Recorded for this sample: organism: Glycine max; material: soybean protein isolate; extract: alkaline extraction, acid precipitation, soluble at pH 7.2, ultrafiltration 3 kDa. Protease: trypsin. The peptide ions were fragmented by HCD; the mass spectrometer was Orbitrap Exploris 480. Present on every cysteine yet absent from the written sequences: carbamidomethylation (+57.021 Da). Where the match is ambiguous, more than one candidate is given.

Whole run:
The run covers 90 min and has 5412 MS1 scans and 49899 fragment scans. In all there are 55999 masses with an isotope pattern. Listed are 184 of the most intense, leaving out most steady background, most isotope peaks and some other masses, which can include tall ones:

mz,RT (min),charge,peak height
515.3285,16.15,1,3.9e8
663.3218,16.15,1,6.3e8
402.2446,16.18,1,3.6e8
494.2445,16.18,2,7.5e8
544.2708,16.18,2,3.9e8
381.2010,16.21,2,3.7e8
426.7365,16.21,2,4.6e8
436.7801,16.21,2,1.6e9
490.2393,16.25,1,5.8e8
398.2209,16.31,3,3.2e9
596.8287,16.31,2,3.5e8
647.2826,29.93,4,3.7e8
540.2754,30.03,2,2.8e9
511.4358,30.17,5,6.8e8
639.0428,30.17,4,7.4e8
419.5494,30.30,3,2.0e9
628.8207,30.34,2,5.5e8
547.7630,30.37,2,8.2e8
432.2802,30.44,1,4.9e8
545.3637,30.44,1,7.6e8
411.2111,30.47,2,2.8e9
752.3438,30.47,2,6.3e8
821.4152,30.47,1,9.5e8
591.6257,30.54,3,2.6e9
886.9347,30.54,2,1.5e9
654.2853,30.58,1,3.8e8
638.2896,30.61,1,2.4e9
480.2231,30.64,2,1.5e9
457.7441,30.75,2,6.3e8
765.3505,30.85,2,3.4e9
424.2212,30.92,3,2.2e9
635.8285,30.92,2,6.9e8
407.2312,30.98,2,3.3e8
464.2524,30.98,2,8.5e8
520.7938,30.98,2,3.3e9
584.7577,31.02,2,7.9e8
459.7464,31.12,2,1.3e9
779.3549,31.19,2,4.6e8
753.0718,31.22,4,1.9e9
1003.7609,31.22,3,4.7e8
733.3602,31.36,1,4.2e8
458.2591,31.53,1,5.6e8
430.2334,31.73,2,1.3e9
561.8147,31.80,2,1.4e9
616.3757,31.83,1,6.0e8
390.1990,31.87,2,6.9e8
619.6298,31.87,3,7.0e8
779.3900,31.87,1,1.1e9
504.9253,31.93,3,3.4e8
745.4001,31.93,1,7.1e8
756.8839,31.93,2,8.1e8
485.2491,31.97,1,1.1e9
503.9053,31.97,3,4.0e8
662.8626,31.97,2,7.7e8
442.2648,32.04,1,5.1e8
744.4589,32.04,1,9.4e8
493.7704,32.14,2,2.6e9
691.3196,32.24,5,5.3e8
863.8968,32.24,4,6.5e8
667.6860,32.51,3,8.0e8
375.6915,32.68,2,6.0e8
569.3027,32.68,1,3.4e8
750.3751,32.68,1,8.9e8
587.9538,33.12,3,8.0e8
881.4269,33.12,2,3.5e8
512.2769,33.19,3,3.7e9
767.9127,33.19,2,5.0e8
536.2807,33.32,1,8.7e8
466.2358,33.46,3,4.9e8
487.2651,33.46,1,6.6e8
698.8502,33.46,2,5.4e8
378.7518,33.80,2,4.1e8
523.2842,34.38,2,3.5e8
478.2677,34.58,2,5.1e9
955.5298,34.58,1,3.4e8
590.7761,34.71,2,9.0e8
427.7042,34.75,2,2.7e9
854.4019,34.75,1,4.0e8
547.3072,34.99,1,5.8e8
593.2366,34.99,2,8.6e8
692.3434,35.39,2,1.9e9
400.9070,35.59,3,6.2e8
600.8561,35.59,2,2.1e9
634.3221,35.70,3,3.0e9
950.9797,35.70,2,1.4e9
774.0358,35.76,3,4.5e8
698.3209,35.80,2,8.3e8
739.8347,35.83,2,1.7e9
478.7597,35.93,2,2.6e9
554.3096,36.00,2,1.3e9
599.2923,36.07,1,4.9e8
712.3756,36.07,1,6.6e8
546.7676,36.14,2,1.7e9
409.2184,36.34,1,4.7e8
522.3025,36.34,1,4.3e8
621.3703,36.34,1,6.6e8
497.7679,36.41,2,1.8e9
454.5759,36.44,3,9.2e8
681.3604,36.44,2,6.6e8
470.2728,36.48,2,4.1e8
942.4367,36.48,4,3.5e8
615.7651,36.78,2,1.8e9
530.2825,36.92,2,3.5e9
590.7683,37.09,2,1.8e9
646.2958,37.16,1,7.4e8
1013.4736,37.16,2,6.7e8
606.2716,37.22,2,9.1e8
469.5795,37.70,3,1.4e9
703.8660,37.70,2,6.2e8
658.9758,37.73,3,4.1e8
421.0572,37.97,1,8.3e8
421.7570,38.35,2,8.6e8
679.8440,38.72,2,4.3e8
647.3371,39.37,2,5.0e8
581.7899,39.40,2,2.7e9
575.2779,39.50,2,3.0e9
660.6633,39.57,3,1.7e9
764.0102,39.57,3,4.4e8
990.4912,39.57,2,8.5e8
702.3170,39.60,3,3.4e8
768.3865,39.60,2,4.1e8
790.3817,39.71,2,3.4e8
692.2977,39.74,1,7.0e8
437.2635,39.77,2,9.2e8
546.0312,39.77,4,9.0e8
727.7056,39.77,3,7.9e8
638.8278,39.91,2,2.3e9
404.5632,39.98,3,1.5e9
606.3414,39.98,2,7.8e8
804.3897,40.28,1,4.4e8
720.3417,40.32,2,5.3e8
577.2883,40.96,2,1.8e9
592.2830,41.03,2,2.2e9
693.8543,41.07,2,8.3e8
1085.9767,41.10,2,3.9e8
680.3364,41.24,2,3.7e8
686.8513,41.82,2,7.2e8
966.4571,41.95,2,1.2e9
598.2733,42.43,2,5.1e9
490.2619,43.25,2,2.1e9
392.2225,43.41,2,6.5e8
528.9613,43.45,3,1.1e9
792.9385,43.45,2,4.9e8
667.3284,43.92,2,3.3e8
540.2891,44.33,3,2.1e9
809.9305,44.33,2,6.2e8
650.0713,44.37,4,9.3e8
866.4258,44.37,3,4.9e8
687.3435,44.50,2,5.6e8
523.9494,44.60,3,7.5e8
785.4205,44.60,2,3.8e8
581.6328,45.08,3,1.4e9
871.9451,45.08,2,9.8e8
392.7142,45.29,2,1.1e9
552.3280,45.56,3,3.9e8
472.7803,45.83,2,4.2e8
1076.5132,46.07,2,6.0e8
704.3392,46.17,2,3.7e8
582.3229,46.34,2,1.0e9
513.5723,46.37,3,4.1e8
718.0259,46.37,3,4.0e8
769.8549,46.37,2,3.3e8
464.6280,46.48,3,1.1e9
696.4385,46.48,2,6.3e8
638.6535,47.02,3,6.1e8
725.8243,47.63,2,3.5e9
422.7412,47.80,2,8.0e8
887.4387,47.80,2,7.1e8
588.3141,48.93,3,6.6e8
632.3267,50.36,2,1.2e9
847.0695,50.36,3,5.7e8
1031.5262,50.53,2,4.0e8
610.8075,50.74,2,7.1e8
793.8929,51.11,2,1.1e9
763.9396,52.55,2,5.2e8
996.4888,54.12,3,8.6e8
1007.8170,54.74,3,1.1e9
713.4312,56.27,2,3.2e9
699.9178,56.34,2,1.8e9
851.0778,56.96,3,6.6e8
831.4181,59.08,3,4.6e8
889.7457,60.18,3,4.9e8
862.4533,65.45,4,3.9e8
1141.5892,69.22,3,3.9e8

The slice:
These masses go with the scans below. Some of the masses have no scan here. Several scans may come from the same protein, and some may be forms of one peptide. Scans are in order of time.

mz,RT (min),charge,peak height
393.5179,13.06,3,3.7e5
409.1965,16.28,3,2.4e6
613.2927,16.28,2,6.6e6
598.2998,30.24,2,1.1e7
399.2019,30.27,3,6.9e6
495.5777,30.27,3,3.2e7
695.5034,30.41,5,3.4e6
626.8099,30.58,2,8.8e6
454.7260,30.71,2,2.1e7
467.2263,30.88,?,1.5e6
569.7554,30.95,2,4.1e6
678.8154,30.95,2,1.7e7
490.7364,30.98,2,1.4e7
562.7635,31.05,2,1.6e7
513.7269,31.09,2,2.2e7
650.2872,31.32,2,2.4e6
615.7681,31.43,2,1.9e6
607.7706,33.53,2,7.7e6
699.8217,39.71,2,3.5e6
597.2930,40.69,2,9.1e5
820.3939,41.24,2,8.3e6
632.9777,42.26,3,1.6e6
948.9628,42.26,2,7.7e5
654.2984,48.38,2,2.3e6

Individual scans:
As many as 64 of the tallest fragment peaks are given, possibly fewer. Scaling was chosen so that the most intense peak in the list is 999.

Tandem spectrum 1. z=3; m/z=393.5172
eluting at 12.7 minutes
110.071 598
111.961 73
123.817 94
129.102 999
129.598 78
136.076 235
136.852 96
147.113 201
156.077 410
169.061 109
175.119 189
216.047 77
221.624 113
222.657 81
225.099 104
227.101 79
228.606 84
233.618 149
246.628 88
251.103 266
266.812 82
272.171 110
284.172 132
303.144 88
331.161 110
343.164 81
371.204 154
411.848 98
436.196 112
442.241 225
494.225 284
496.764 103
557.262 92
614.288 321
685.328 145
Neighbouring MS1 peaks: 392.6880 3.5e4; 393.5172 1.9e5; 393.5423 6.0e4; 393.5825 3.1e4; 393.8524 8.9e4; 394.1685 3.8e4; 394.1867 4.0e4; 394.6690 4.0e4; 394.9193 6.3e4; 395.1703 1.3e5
Leading candidate: SKDYAGDASHK
Conf.: very strong
From: Lea protein (LOC732637, Q39873)
Peak labels:
129.102 y1-H2O
110.071 immonium H
614.288 y6
494.225 b4
136.076 immonium Y
442.241 y4
147.113 y1
371.204 y3
685.328 y7
284.172 y2
221.624 y4²⁺
331.161 b3
225.099 int. SH
343.164 y7²⁺

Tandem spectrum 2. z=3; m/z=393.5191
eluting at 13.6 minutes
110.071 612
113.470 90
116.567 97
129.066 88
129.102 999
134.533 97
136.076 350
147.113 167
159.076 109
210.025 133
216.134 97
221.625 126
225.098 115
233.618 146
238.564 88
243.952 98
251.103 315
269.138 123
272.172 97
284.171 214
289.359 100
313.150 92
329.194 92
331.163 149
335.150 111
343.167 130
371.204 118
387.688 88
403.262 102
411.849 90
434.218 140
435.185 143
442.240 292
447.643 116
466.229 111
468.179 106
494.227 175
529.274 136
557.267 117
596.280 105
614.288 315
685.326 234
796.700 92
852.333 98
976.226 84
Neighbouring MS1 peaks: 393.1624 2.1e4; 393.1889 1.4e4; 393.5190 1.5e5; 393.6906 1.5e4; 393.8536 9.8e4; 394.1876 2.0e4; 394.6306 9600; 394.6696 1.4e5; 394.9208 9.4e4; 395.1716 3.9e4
The same precursor as scan 1. Shared peaks include scan 1's y1, y2, y3, y4, y4²⁺, y6, y7 and y7²⁺.
Leading candidate: SKDYAGDASHK
Conf.: very strong
From: Lea protein (LOC732637, Q39873)
Peak labels:
129.102 y1-H2O
110.071 immonium H
136.076 immonium Y
614.288 y6
442.240 y4
685.326 y7
284.171 y2
494.227 b4
147.113 y1
331.163 b3
343.167 y7²⁺
221.625 y4²⁺
371.204 y3
557.267 y5
225.098 int. SH
466.229 a4
159.076 int. AS
596.280 y6-H2O
216.134 b2
313.150 b3-H2O
129.066 int. AG

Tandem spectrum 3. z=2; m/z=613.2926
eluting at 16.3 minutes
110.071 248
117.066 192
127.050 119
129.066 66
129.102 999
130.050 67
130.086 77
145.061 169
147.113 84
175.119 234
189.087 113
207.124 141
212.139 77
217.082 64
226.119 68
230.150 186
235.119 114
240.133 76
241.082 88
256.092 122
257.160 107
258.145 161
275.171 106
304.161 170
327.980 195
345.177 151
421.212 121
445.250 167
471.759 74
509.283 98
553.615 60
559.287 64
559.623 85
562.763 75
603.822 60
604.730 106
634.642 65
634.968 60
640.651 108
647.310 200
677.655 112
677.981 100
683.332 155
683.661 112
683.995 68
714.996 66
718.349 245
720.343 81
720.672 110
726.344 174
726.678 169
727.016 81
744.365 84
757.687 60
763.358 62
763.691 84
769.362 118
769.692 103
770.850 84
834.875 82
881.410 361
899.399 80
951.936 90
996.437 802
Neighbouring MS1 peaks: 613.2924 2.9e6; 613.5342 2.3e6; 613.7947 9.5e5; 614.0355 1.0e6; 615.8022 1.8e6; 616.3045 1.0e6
Leading candidate: TKDYASDAAQR
Conf.: very strong
From: Lea protein (LOC732637, Q39873)
Peak labels:
996.437 y9
881.410 y8
718.349 y7
175.119 y1
647.310 y6
230.150 b2
445.250 y4
345.177 b3
212.139 b2-H2O

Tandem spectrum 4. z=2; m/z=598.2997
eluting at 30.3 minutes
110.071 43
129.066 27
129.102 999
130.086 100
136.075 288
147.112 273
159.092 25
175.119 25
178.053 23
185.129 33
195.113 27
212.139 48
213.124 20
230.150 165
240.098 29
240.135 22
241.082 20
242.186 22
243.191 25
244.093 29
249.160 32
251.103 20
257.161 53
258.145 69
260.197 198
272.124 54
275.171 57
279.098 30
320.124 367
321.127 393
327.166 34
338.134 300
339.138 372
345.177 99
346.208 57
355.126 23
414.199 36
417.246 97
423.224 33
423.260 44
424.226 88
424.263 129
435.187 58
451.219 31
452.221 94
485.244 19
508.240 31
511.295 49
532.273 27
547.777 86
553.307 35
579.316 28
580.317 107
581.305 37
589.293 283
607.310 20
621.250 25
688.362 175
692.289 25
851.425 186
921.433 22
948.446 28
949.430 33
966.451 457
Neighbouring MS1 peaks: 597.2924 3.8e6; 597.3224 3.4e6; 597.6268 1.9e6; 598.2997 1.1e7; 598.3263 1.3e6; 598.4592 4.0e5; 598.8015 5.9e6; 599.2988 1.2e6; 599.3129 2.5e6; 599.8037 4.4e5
Leading candidate: TKDYVGDAAQK
Conf.: very strong
From: Lea protein (LOC732637, Q39873)
Peak labels:
129.102 y1-H2O
966.451 y9
136.075 immonium Y
589.293 y6
147.112 y1
851.425 y8
688.362 y7
230.150 b2
130.086 y1-NH3
345.177 b3
417.246 y4
547.777 y10²⁺
258.145 y2-NH3
435.187 int. DYVG
275.171 y2
346.208 y3
272.124 int. VGD
257.161 y2-H2O
212.139 b2-H2O
327.166 b3-H2O
949.430 y9-NH3
508.240 b4
279.098 int. DY
244.093 int. GDA
948.446 y9-H2O
579.316 a5
532.273 y5
921.433 b9
607.310 b5
213.124 b2-NH3
251.103 int. DY-CO

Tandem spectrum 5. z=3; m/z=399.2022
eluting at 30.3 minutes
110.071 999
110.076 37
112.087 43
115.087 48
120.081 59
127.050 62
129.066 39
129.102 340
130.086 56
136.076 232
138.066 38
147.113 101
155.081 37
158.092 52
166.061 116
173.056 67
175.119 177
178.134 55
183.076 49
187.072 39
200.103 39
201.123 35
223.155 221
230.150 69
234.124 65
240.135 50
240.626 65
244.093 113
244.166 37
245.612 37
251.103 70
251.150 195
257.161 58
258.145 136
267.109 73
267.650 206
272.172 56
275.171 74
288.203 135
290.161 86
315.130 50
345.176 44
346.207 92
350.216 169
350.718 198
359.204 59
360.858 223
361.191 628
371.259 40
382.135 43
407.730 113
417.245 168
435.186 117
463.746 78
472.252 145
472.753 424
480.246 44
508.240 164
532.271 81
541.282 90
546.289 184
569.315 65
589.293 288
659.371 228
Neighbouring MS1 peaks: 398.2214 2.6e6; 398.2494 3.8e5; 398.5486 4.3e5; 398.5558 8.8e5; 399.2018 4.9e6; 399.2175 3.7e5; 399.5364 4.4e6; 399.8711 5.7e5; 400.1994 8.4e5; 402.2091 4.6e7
Same neutral mass as scan 4, in a different charge state and at about the same time. The peaks in common include scan 4's b3, b4, y1, y2, y3, y4, y5 and y6.
Leading candidate: TKDYVGDAAQK
Conf.: very strong
From: Lea protein (LOC732637, Q39873)
Peak labels:
129.102 y1-H2O
589.293 y6
136.076 immonium Y
417.245 y4
508.240 b4
258.145 y2-NH3
147.113 y1
346.207 y3
532.271 y5
275.171 y2
230.150 b2
257.161 y2-H2O
130.086 y1-NH3
480.246 a4
345.176 b3

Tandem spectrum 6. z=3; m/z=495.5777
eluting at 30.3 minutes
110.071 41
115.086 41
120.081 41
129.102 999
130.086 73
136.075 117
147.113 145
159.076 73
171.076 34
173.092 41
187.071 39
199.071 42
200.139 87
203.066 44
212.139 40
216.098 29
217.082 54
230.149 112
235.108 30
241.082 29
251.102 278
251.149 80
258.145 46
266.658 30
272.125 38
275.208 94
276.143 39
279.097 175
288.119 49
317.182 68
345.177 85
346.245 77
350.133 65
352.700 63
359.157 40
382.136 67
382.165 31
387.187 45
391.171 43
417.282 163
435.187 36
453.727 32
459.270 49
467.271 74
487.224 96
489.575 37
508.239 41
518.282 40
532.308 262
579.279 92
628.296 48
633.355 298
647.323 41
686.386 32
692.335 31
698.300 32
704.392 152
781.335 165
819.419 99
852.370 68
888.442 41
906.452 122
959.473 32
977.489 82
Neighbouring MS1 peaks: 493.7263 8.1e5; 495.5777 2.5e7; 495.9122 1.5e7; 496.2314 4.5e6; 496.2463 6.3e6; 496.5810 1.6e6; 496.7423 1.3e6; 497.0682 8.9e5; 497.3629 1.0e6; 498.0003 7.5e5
Leading candidate: TKDYASDATDAAKK
Conf.: very strong
From: Lea protein (LOC732637, Q39873)
Peak labels:
129.102 y1-H2O
633.355 y6
251.102 int. DY-CO
532.308 y5
279.097 int. DY
781.335 b7
417.282 y4
704.392 y7
147.113 y1
906.452 y9
136.075 immonium Y
230.149 b2
819.419 y8
275.208 y2
579.279 b5
200.139 int. AK
345.177 b3
977.489 y10
346.245 y3
130.086 y1-NH3
159.076 int. AS
852.370 b8
317.182 y6²⁺
350.133 int. DYA
352.700 y7²⁺
217.082 int. TD
288.119 int. DAT
628.296 y12²⁺
258.145 y5-NH3²⁺
203.066 int. SD
391.171 b7²⁺
199.071 int. TD-H2O
888.442 y9-H2O
173.092 b3²⁺
508.239 b4
212.139 b2-H2O
359.157 int. ATDA
187.071 int. DA
489.575 parent-H2O³⁺
959.473 y10-H2O
686.386 y7-H2O
453.727 y9²⁺
692.335 y13²⁺
382.165 b7-H2O²⁺
235.108 int. YA
266.658 y5²⁺

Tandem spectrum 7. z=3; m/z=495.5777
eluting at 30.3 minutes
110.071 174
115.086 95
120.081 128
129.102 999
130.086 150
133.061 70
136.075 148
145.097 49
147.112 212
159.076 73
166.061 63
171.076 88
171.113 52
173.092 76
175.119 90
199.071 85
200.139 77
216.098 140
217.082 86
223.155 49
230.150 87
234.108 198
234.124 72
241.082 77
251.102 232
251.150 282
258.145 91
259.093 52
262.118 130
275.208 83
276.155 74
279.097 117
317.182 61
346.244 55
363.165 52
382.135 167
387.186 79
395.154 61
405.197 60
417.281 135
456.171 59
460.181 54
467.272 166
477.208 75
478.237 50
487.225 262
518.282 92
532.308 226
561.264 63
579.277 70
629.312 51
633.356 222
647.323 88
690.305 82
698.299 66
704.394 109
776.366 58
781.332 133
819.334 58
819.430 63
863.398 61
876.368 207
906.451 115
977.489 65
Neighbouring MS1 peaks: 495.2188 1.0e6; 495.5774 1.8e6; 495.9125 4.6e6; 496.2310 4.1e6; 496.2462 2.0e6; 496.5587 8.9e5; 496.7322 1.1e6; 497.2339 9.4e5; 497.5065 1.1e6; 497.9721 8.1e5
Same precursor as scan 6 and at about the same time. Recurring here: that scan's y3, y4, y5, y6, y6²⁺, y7, y9 and y10.
Leading candidate: TKDYASDATDAAKK
Conf.: very strong
From: Lea protein (LOC732637, Q39873)
Peak labels:
129.102 y1-H2O
532.308 y5
633.356 y6
147.112 y1
130.086 y1-NH3
136.075 immonium Y
417.281 y4
781.332 b7
906.451 y9
704.394 y7
258.145 y5-NH3²⁺
230.150 b2
275.208 y2
173.092 b3²⁺
477.208 b9²⁺
579.277 b5
977.489 y10
561.264 b5-H2O
317.182 y6²⁺
346.244 y3

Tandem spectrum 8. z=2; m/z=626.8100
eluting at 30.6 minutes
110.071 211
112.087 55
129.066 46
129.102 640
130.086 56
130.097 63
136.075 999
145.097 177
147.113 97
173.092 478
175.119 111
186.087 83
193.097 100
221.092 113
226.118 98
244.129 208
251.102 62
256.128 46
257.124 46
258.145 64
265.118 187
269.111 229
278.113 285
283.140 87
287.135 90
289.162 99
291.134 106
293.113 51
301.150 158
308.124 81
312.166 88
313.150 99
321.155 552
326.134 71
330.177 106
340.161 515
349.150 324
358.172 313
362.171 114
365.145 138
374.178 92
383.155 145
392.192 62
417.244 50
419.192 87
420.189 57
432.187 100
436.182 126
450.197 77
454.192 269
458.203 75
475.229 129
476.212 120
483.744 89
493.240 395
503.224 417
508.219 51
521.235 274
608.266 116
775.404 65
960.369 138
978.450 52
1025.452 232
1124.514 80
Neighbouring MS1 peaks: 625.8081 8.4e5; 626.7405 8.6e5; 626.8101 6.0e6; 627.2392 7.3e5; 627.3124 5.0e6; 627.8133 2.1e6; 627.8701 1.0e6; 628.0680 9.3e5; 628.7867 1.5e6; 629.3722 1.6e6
Leading candidate: KVSDYAGDAAQK
Conf.: strong
From: Lea protein (LOC732637, Q39873)
Peak labels:
136.075 immonium Y
129.102 y1-H2O
1025.452 y10
147.113 y1
1124.514 y11
258.145 y2-NH3
130.086 y1-NH3
978.450 b10
417.244 y4

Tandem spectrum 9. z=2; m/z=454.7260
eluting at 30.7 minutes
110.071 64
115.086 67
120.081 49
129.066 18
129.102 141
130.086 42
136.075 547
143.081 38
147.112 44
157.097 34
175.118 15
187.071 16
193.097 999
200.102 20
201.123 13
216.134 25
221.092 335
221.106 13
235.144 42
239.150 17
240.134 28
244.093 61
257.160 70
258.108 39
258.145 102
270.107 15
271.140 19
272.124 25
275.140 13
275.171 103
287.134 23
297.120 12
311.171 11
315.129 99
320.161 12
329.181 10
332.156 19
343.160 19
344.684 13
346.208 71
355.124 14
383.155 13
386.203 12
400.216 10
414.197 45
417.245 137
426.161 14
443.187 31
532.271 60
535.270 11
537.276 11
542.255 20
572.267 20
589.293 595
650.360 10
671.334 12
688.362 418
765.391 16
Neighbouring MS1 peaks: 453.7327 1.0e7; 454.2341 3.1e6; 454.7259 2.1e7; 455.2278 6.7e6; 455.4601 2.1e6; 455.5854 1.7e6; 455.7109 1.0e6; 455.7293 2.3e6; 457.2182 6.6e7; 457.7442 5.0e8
Leading candidate: GYVGDAAQK
Conf.: very strong
From: Lea protein (LOC732637, Q39873)
Peak labels:
193.097 a2
589.293 y6
136.075 immonium Y
688.362 y7
221.092 b2
129.102 y1-H2O
417.245 y4
275.171 y2
258.145 y2-NH3
315.129 int. GDAA
346.208 y3
257.160 y2-H2O
115.086 int. AA-CO
244.093 int. GDA
532.271 y5
147.112 y1
130.086 y1-NH3
258.108 int. DAA
143.081 int. AA
157.097 int. VG
272.124 int. VGD
200.102 int. AQ
572.267 y6-NH3
271.140 int. AAQ
343.160 int. VGDA
187.071 int. DA
344.684 y7²⁺
671.334 y7-NH3
320.161 b3
400.216 y4-NH3
329.181 y3-NH3

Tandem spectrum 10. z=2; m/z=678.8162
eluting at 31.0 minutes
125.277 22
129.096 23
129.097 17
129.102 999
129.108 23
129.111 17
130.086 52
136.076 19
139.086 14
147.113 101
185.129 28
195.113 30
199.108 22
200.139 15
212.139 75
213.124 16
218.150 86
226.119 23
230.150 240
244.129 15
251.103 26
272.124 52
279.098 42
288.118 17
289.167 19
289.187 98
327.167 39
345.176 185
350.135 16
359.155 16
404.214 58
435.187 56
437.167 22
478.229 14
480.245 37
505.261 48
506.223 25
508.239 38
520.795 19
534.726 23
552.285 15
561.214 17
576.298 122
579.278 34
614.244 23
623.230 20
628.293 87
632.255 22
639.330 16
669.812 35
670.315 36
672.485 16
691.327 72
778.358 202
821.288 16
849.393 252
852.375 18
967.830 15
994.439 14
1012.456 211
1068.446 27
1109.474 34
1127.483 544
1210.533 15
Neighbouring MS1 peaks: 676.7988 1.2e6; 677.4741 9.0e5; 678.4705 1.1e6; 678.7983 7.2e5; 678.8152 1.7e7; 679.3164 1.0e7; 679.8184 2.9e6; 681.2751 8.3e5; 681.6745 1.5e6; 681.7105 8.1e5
Relative to scan 6, the neutral mass is about 128.09 Da lighter. Recurring here: scan 6's b2, b3, b4, b5, b8 and y1. Shifted by that mass: scan 6's y3 to 218.150 (y2 here), y4 to 289.187 (y3 here), y5 to 404.214 (y4 here), y6 to 505.261 (y5 here), y7 to 576.298 (y6 here).
Leading candidate: TKDYASDATDAAK
Conf.: very strong
From: Lea protein (LOC732637, Q39873)
Peak labels:
129.102 y1-H2O
1127.483 y11
849.393 y9
230.150 b2
1012.456 y10
778.358 y8
345.176 b3
576.298 y6
147.113 y1
289.187 y3
628.293 y12²⁺
218.150 y2
212.139 b2-H2O
691.327 y7
404.214 y4
130.086 y1-NH3
505.261 y5
279.098 int. DY
327.167 b3-H2O
508.239 b4
480.245 a4
670.315 parent-H2O²⁺ isotope
669.812 parent-H2O²⁺
1109.474 y11-H2O
579.278 b5
1068.446 b10
251.103 int. DY-CO
534.726 b10²⁺
437.167 int. DYAS
136.076 immonium Y
852.375 b8
288.118 int. DAT
213.124 b2-NH3
350.135 int. DYA
359.155 int. ATDA
200.139 y2-H2O
244.129 int. KD
994.439 y10-H2O
478.229 int. KDYA

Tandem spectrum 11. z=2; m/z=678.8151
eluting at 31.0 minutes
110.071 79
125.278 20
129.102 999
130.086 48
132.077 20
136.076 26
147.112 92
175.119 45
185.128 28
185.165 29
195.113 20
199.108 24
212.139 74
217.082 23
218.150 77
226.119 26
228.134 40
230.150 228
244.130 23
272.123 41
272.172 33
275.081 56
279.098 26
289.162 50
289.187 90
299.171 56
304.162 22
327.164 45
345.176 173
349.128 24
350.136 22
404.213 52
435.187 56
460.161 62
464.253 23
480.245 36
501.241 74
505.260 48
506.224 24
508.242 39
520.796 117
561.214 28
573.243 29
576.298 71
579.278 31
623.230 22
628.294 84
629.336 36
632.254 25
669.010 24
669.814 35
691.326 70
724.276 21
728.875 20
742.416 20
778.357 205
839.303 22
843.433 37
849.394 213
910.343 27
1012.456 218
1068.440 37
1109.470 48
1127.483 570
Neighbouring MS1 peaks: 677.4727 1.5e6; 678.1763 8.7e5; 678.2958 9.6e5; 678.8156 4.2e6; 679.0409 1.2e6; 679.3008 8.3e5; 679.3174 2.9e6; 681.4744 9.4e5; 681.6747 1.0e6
The same precursor as scan 10 and at about the same time. The peaks in common include that scan's y5, y6, y7, y8, y9, y10, y11 and y12²⁺.
Leading candidate: TKDYASDATDAAK
Conf.: very strong
From: Lea protein (LOC732637, Q39873)
Peak labels:
129.102 y1-H2O
1127.483 y11
230.150 b2
1012.456 y10
849.394 y9
778.357 y8
345.176 b3
147.112 y1
289.187 y3
628.294 y12²⁺
218.150 y2
212.139 b2-H2O
576.298 y6
691.326 y7
404.213 y4
1109.470 y11-H2O
130.086 y1-NH3
505.260 y5
327.164 b3-H2O
508.242 b4
1068.440 b10
480.245 a4
669.814 parent-H2O²⁺
579.278 b5
279.098 int. DY
136.076 immonium Y
244.130 int. KD
217.082 int. TD
350.136 int. DYA

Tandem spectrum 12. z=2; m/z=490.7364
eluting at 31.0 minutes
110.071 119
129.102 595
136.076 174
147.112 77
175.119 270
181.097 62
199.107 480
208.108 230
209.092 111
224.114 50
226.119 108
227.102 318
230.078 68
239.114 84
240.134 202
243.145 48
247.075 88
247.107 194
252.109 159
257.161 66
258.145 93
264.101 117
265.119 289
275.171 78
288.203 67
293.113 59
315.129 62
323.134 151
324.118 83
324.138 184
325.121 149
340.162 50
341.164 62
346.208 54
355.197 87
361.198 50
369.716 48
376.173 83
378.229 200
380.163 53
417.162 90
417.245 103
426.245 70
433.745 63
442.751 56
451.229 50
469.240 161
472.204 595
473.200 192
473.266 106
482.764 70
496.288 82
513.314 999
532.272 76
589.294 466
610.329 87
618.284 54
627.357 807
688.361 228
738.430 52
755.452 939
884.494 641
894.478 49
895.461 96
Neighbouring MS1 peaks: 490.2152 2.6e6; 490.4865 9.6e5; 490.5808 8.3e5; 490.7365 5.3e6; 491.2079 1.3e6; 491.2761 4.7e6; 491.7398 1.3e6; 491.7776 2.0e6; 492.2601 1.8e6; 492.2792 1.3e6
Leading candidate: EYVGDAAQK
Conf.: strong
From: Lea protein (LOC732637, Q39873)
Peak labels:
129.102 y1-H2O
589.294 y6
265.119 a2
688.361 y7
136.076 immonium Y
417.245 y4
258.145 y2-NH3
275.171 y2
147.112 y1
532.272 y5
257.161 y2-H2O
293.113 b2
346.208 y3

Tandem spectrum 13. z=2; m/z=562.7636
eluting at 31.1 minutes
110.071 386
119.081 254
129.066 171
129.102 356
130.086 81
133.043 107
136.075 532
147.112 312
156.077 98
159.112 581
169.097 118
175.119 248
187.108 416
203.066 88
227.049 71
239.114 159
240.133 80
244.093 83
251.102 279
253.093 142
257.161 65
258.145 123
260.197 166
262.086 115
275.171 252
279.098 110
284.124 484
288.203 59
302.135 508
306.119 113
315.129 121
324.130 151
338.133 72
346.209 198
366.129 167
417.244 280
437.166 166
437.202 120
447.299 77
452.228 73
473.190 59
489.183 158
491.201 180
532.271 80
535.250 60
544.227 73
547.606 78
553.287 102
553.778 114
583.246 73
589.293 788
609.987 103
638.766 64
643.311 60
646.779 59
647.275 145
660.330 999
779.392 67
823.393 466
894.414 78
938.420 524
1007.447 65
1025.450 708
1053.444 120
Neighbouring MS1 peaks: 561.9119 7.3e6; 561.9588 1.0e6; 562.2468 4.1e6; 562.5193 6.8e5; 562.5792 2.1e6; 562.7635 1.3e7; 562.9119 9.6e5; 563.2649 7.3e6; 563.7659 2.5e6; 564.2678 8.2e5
Relative to scan 8, this peptide measures about 128.09 Da lighter. Recurring here: that scan's y1, y4 and y10.
Leading candidate: VSDYAGDAAQK
Conf.: very strong
From: Lea protein (LOC732637, Q39873)
Peak labels:
660.330 y7
589.293 y6
1025.450 y10
159.112 a2
136.075 immonium Y
938.420 y9
302.135 b3
284.124 b3-H2O
823.393 y8
187.108 b2
129.102 y1-H2O
147.112 y1
417.244 y4
251.102 int. DY-CO
275.171 y2
346.209 y3
129.066 int. AG
366.129 int. SDY
437.166 int. SDYA
258.145 y2-NH3
315.129 int. AGDA
169.097 b2-H2O
279.098 int. DY
203.066 int. SD
244.093 int. AGD
130.086 y1-NH3
532.271 y5
257.161 y2-H2O
1007.447 y10-H2O

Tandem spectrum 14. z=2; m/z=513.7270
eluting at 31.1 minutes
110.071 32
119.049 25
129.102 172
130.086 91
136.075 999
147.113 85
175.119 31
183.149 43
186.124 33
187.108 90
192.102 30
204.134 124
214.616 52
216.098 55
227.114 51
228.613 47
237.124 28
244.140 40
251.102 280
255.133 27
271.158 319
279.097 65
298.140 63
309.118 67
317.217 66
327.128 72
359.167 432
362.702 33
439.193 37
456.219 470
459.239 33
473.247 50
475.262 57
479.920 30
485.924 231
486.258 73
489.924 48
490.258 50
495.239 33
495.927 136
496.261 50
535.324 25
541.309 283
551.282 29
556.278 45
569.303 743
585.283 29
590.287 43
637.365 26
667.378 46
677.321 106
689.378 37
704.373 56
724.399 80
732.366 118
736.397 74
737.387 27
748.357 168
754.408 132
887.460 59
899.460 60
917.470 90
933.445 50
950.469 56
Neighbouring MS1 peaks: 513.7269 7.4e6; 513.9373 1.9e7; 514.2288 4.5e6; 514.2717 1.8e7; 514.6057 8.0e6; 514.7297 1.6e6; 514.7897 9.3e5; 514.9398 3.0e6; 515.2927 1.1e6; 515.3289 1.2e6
Leading candidate: DYASDTAQR
Conf.: strong
From: Lea protein (LOC732637, Q39873)
Peak labels:
136.075 immonium Y
251.102 a2
748.357 y7
677.321 y6
279.097 b2
475.262 y4
590.287 y5
175.119 y1

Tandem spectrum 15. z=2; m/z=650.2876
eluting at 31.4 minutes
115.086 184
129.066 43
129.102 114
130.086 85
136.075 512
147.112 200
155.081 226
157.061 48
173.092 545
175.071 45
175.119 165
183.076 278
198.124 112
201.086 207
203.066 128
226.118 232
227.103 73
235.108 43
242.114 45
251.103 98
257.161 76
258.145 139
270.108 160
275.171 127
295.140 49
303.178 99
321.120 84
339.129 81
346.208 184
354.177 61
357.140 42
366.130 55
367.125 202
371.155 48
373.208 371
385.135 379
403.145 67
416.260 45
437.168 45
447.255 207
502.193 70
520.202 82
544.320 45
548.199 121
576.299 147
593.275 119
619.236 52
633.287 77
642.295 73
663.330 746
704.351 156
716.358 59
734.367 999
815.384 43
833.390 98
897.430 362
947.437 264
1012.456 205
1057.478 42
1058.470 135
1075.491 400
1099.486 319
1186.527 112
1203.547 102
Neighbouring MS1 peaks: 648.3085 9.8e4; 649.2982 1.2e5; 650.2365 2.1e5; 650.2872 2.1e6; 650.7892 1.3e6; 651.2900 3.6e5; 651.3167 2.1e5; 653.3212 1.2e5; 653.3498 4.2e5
Leading candidate: EASDYASETAQK
Conf.: very strong
From: Lea protein (LOC732637, Q39873)
Peak labels:
734.367 y7
663.330 y6
173.092 a2
136.075 immonium Y
385.135 b4-H2O
897.430 y8
1099.486 y10
183.076 b2-H2O
201.086 b2
447.255 y4
1012.456 y9
147.112 y1
346.208 y3
270.108 b3-H2O
576.299 y5
258.145 y2-NH3
203.066 int. SD
275.171 y2
548.199 b5-H2O
129.102 y1-H2O
130.086 y1-NH3
257.161 y2-H2O
403.145 b4
716.358 y7-H2O
366.130 int. SDY
619.236 b6-H2O
437.168 int. ASDY
175.071 int. SD-CO
235.108 int. YA

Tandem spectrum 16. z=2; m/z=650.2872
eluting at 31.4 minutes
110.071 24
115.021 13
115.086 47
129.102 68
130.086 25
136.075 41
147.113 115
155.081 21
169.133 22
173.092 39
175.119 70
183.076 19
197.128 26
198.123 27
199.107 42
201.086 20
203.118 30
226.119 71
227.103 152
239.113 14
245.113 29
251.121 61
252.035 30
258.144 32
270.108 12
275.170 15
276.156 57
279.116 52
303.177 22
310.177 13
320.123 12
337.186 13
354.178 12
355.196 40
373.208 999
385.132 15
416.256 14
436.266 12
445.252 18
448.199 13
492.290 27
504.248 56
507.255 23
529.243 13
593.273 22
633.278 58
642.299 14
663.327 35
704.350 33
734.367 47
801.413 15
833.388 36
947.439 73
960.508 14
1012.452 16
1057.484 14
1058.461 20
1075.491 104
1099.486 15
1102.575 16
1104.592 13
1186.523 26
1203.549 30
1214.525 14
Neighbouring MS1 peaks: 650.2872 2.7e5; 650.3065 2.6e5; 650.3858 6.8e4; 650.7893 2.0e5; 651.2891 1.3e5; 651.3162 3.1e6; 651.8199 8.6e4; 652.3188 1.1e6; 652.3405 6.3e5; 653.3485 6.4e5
Same precursor as scan 15 and at about the same time. Shared peaks include scan 15's b2, y1, y2, y6, y7, y9 and y10.
Leading candidate: EASDYASETAQK
Conf.: strong
From: Lea protein (LOC732637, Q39873)
Peak labels:
147.113 y1
129.102 y1-H2O
734.367 y7
136.075 immonium Y
173.092 a2
663.327 y6
258.144 y2-NH3
130.086 y1-NH3
201.086 b2
183.076 b2-H2O
1012.452 y9
385.132 b4-H2O
275.170 y2
1099.486 y10
270.108 b3-H2O

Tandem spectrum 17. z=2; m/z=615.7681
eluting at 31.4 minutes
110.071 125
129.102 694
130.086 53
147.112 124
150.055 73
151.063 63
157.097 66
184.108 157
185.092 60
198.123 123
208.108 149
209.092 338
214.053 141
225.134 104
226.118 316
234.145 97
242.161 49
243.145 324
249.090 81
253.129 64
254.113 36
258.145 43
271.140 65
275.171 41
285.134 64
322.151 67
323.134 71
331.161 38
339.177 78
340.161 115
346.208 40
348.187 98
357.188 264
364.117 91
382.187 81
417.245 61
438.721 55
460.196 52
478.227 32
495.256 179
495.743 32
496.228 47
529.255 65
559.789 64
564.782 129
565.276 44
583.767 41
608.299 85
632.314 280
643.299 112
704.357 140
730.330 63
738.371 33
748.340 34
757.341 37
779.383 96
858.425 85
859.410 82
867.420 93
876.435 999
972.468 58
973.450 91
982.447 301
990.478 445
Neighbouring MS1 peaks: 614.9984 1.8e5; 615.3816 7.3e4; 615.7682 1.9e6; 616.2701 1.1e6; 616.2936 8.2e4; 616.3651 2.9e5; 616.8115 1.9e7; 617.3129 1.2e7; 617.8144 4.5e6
Leading candidate: TM(ox)DYATDAAQK
Conf.: strong
From: Lea protein (LOC732637, Q39873)
Peak labels:
129.102 y1-H2O
982.447 y9
704.357 y7
147.112 y1
867.420 y8
364.117 b3
249.090 b2
417.245 y4
185.092 b2-CH4SO
130.086 y1-NH3
258.145 y2-NH3
275.171 y2
583.767 parent-CH4SO²⁺
346.208 y3

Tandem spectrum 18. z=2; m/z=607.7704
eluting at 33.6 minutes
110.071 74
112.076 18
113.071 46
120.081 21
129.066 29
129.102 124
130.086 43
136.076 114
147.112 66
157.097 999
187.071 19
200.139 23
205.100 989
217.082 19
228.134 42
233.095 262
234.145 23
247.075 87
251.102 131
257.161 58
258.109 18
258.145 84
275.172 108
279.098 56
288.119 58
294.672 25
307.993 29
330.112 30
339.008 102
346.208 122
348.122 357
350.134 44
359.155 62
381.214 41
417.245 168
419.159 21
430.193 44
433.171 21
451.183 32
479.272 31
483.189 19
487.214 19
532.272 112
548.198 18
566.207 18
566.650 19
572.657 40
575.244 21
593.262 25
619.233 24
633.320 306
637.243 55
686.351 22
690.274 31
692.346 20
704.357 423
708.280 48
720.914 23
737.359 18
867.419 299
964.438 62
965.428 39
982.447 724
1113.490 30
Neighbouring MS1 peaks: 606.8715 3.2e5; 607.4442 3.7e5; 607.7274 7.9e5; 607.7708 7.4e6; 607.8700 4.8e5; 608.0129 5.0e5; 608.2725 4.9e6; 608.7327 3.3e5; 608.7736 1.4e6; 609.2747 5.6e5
Against scan 17, the neutral mass is about 16.00 Da lighter. Shared peaks include that scan's y1, y2, y3, y4, y7, y8 and y9. Shifted by that mass: scan 17's b2 to 233.095, b3 to 348.122.
Leading candidate: TMDYATDAAQK
Conf.: very strong
From: Lea protein (LOC732637, Q39873)
Peak labels:
205.100 a2
982.447 y9
704.357 y7
348.122 b3
633.320 y6
867.419 y8
233.095 b2
417.245 y4
251.102 int. DY-CO
129.102 y1-H2O
346.208 y3
136.076 immonium Y
532.272 y5
275.172 y2
247.075 int. MD
258.145 y2-NH3
147.112 y1
359.155 int. ATDA
964.438 y9-H2O
288.119 int. ATD
257.161 y2-H2O
279.098 int. DY
350.134 int. DYA
130.086 y1-NH3
965.428 y9-NH3
451.183 int. DYAT
330.112 b3-H2O
1113.490 y10
686.351 y7-H2O
187.071 int. DA
217.082 int. TD
258.109 int. DAA

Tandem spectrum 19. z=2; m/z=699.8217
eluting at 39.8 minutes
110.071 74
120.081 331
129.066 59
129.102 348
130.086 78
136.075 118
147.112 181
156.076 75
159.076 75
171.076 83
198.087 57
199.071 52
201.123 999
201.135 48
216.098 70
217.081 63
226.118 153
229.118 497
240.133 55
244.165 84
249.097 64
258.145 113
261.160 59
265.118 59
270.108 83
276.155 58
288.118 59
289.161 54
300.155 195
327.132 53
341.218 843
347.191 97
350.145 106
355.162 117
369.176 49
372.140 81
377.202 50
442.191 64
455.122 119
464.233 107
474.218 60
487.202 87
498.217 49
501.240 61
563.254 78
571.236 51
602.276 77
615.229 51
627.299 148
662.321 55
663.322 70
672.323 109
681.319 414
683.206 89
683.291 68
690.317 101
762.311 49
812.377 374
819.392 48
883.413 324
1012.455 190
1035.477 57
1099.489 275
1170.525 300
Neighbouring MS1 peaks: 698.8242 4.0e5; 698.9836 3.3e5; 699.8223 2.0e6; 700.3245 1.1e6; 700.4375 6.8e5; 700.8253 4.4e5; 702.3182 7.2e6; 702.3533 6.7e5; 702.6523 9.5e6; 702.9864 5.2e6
Leading candidate: DIASEAGQYSTEK
Conf.: very strong
From: Lea protein (LOC732637, Q39873)
Peak labels:
201.123 a2
229.118 b2
812.377 y7
129.102 y1-H2O
883.413 y8
1170.525 y11
1099.489 y10
300.155 b3
1012.455 y9
147.112 y1
627.299 y5
136.075 immonium Y
258.145 y2-H2O
464.233 y4
270.108 int. ASE-H2O
130.086 y1-NH3
159.076 int. AS
217.081 int. SE
129.066 int. AG
288.118 int. ASE
276.155 y2
199.071 int. SE-H2O
377.202 y3
498.217 b5-H2O
369.176 b4-H2O

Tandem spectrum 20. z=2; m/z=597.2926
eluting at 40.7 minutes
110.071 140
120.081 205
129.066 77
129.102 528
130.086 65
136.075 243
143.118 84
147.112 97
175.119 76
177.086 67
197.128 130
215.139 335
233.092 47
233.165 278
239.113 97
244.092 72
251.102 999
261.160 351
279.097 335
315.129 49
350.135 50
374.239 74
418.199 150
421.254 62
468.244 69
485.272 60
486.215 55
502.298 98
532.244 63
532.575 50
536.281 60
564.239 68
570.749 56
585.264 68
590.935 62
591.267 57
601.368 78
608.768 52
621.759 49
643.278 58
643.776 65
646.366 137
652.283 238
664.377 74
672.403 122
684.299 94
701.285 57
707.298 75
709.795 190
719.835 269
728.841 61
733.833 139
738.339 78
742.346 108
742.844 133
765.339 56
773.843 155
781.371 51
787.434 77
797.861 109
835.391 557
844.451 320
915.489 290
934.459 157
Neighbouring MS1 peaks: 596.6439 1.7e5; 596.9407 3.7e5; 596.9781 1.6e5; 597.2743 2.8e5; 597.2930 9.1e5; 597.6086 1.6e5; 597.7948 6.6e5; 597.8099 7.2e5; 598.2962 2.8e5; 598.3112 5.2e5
Leading candidate: DYAGDAVQNIK
Conf.: very strong
From: Lea protein (LOC732637, Q39873)
Peak labels:
251.102 a2
129.102 y1-H2O
279.097 b2
844.451 y8
915.489 y9
136.075 immonium Y
672.403 y6
502.298 y4
147.112 y1
601.368 y5
787.434 y7
374.239 y3
244.092 int. AGD
130.086 y1-NH3
485.272 y4-NH3
350.135 b3
315.129 int. AGDA

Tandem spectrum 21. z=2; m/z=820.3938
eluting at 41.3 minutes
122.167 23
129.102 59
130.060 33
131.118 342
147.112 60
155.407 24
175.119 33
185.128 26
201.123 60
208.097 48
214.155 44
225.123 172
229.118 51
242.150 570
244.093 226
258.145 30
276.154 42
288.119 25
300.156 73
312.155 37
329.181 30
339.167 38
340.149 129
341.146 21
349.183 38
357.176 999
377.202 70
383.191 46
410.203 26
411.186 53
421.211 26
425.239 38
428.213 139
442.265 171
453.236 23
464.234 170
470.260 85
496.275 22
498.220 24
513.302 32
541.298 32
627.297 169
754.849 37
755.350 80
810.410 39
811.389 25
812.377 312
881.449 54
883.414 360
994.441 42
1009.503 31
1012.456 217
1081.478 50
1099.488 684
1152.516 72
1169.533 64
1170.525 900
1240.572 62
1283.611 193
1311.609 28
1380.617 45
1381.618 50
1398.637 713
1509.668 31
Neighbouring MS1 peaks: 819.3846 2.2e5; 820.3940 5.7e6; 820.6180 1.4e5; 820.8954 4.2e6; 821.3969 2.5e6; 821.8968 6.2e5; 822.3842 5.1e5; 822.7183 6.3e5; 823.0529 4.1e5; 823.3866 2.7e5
Relative to scan 19, the neutral mass is about 241.14 Da heavier. The peaks in common include scan 19's y3, y4, y5, y7, y8, y9, y10 and y11. Moved by the same mass: scan 19's b2 to 470.260 (b4 here), b3 to 541.298 (b5 here).
Leading candidate: LQDIASEAGQYSTEK
Conf.: very strong
From: Lea protein (LOC732637, Q39873)
Peak labels:
357.176 b3
1170.525 y11
1398.637 y13
1099.488 y10
242.150 b2
883.414 y8
812.377 y7
244.093 int. QD
1012.456 y9
1283.611 y12
225.123 b2-NH3
442.265 a4
464.234 y4
627.297 y5
428.213 int. QDIA
340.149 b3-NH3
470.260 b4
755.350 y6
300.156 int. DIA
1152.516 y11-H2O
377.202 y3
147.112 y1
201.123 int. DI-CO
129.102 y1-H2O
229.118 int. DI
1081.478 y10-H2O
1381.618 y13-NH3
1380.617 y13-H2O
214.155 a2
276.154 y2
994.441 y9-H2O
339.167 b3-H2O
754.849 y14-H2O²⁺
541.298 b5
513.302 a5
1509.668 y14-NH3
329.181 a3
258.145 y2-H2O
185.128 int. IA
288.119 int. ASE
811.389 parent-H2O²⁺
498.220 y9-NH3²⁺
453.236 b4-NH3

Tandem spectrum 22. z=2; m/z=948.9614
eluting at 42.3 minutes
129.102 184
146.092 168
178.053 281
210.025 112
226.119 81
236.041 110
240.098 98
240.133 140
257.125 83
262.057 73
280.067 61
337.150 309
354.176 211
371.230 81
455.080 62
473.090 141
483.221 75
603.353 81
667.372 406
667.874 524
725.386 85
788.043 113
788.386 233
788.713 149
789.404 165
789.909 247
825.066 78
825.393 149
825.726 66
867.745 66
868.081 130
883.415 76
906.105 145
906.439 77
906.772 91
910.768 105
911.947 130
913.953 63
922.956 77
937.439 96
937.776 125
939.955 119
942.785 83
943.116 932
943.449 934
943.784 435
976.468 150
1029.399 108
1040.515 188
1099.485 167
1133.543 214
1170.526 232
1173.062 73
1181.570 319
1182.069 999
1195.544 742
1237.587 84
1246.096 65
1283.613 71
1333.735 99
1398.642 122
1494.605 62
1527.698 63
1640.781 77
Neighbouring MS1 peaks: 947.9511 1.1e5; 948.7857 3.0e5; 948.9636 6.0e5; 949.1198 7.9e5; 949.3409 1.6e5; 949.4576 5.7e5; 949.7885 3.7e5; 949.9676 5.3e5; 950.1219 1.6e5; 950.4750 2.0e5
Against scan 21, this peptide measures about 257.14 Da heavier. The peaks in common include that scan's y8, y10, y11, y12 and y13.
Leading candidate: EKLQDIASEAGQYSTEK
Conf.: strong
From: Lea protein (LOC732637, Q39873)
Peak labels:
1170.526 y11
129.102 y1-H2O
1099.485 y10
240.133 b2-H2O
1398.642 y13
939.955 parent-H2O²⁺
371.230 b3
883.415 y8
1283.613 y12

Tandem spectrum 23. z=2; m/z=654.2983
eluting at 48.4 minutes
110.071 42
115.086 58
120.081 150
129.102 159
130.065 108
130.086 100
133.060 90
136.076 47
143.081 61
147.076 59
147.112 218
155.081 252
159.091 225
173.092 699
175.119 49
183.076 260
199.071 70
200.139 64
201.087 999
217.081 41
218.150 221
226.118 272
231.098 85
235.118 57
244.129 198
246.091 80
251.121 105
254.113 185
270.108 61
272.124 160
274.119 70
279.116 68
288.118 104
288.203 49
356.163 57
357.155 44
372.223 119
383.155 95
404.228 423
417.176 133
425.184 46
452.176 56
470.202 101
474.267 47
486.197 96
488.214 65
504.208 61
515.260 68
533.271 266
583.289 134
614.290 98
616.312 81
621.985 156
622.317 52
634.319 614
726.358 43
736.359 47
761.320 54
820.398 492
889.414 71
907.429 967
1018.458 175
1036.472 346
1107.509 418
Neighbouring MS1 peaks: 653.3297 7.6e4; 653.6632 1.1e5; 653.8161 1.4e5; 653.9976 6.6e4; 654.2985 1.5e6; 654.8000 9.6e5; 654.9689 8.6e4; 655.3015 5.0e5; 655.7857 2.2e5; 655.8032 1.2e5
Leading candidate: EAAESWTEWAK
Conf.: very strong
From: Lea protein (LOC732637, Q39873)
Peak labels:
201.087 b2
907.429 y7
173.092 a2
634.319 y5
820.398 y6
404.228 y3
1107.509 y9
1036.472 y8
533.271 y4
183.076 b2-H2O
159.091 immonium W
218.150 y2
147.112 y1
244.129 a3
254.113 b3-H2O
1018.458 y8-H2O
272.124 b3
129.102 y1-H2O
417.176 int. WTE
288.118 int. AES
130.086 y1-NH3
383.155 b4-H2O
231.098 int. TE
616.312 y5-H2O
889.414 y7-H2O
199.071 int. ES-H2O
274.119 int. SW
515.260 y4-H2O
488.214 int. TEWA
200.139 y2-H2O
270.108 int. AES-H2O
143.081 int. AA
504.208 int. ESWT
115.086 int. AA-CO
217.081 int. ES

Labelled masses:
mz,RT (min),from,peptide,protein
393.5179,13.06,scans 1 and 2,SKDYAGDASHK,Lea protein (Q39873)
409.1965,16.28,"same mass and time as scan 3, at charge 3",TKDYASDAAQR,Lea protein (Q39873)
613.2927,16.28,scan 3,TKDYASDAAQR,Lea protein (Q39873)
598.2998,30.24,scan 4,TKDYVGDAAQK,Lea protein (Q39873)
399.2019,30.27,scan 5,TKDYVGDAAQK,Lea protein (Q39873)
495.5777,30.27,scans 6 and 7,TKDYASDATDAAKK,Lea protein (Q39873)
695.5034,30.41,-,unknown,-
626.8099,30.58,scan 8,KVSDYAGDAAQK,Lea protein (Q39873)
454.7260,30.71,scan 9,GYVGDAAQK,Lea protein (Q39873)
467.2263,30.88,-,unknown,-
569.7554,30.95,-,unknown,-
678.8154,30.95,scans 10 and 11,TKDYASDATDAAK,Lea protein (Q39873)
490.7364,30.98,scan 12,EYVGDAAQK,Lea protein (Q39873)
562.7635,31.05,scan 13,VSDYAGDAAQK,Lea protein (Q39873)
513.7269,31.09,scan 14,DYASDTAQR,Lea protein (Q39873)
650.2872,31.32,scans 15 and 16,EASDYASETAQK,Lea protein (Q39873)
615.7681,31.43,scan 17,TM(ox)DYATDAAQK,Lea protein (Q39873)
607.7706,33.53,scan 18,TMDYATDAAQK,Lea protein (Q39873)
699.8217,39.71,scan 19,DIASEAGQYSTEK,Lea protein (Q39873)
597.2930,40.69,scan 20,DYAGDAVQNIK,Lea protein (Q39873)
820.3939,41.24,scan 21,LQDIASEAGQYSTEK,Lea protein (Q39873)
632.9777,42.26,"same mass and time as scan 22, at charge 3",EKLQDIASEAGQYSTEK,Lea protein (Q39873)
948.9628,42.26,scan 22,EKLQDIASEAGQYSTEK,Lea protein (Q39873)
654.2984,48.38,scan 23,EAAESWTEWAK,Lea protein (Q39873)

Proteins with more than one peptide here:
- Scans 1, 2, 3, 4, 5, 6, 7, 8, 9, 10, 11, 12, 13, 14, 15, 16, 17, 18, 19, 20, 21, 22 and 23: 17 peptides of Lea protein (LOC732637, Q39873). These scans cover residues 61-71, 90-101, 148-156, 159-178, 187-200, 253-263, 295-305, 315-325, 328-350, 392-400 and 403-419 of its 458 residues.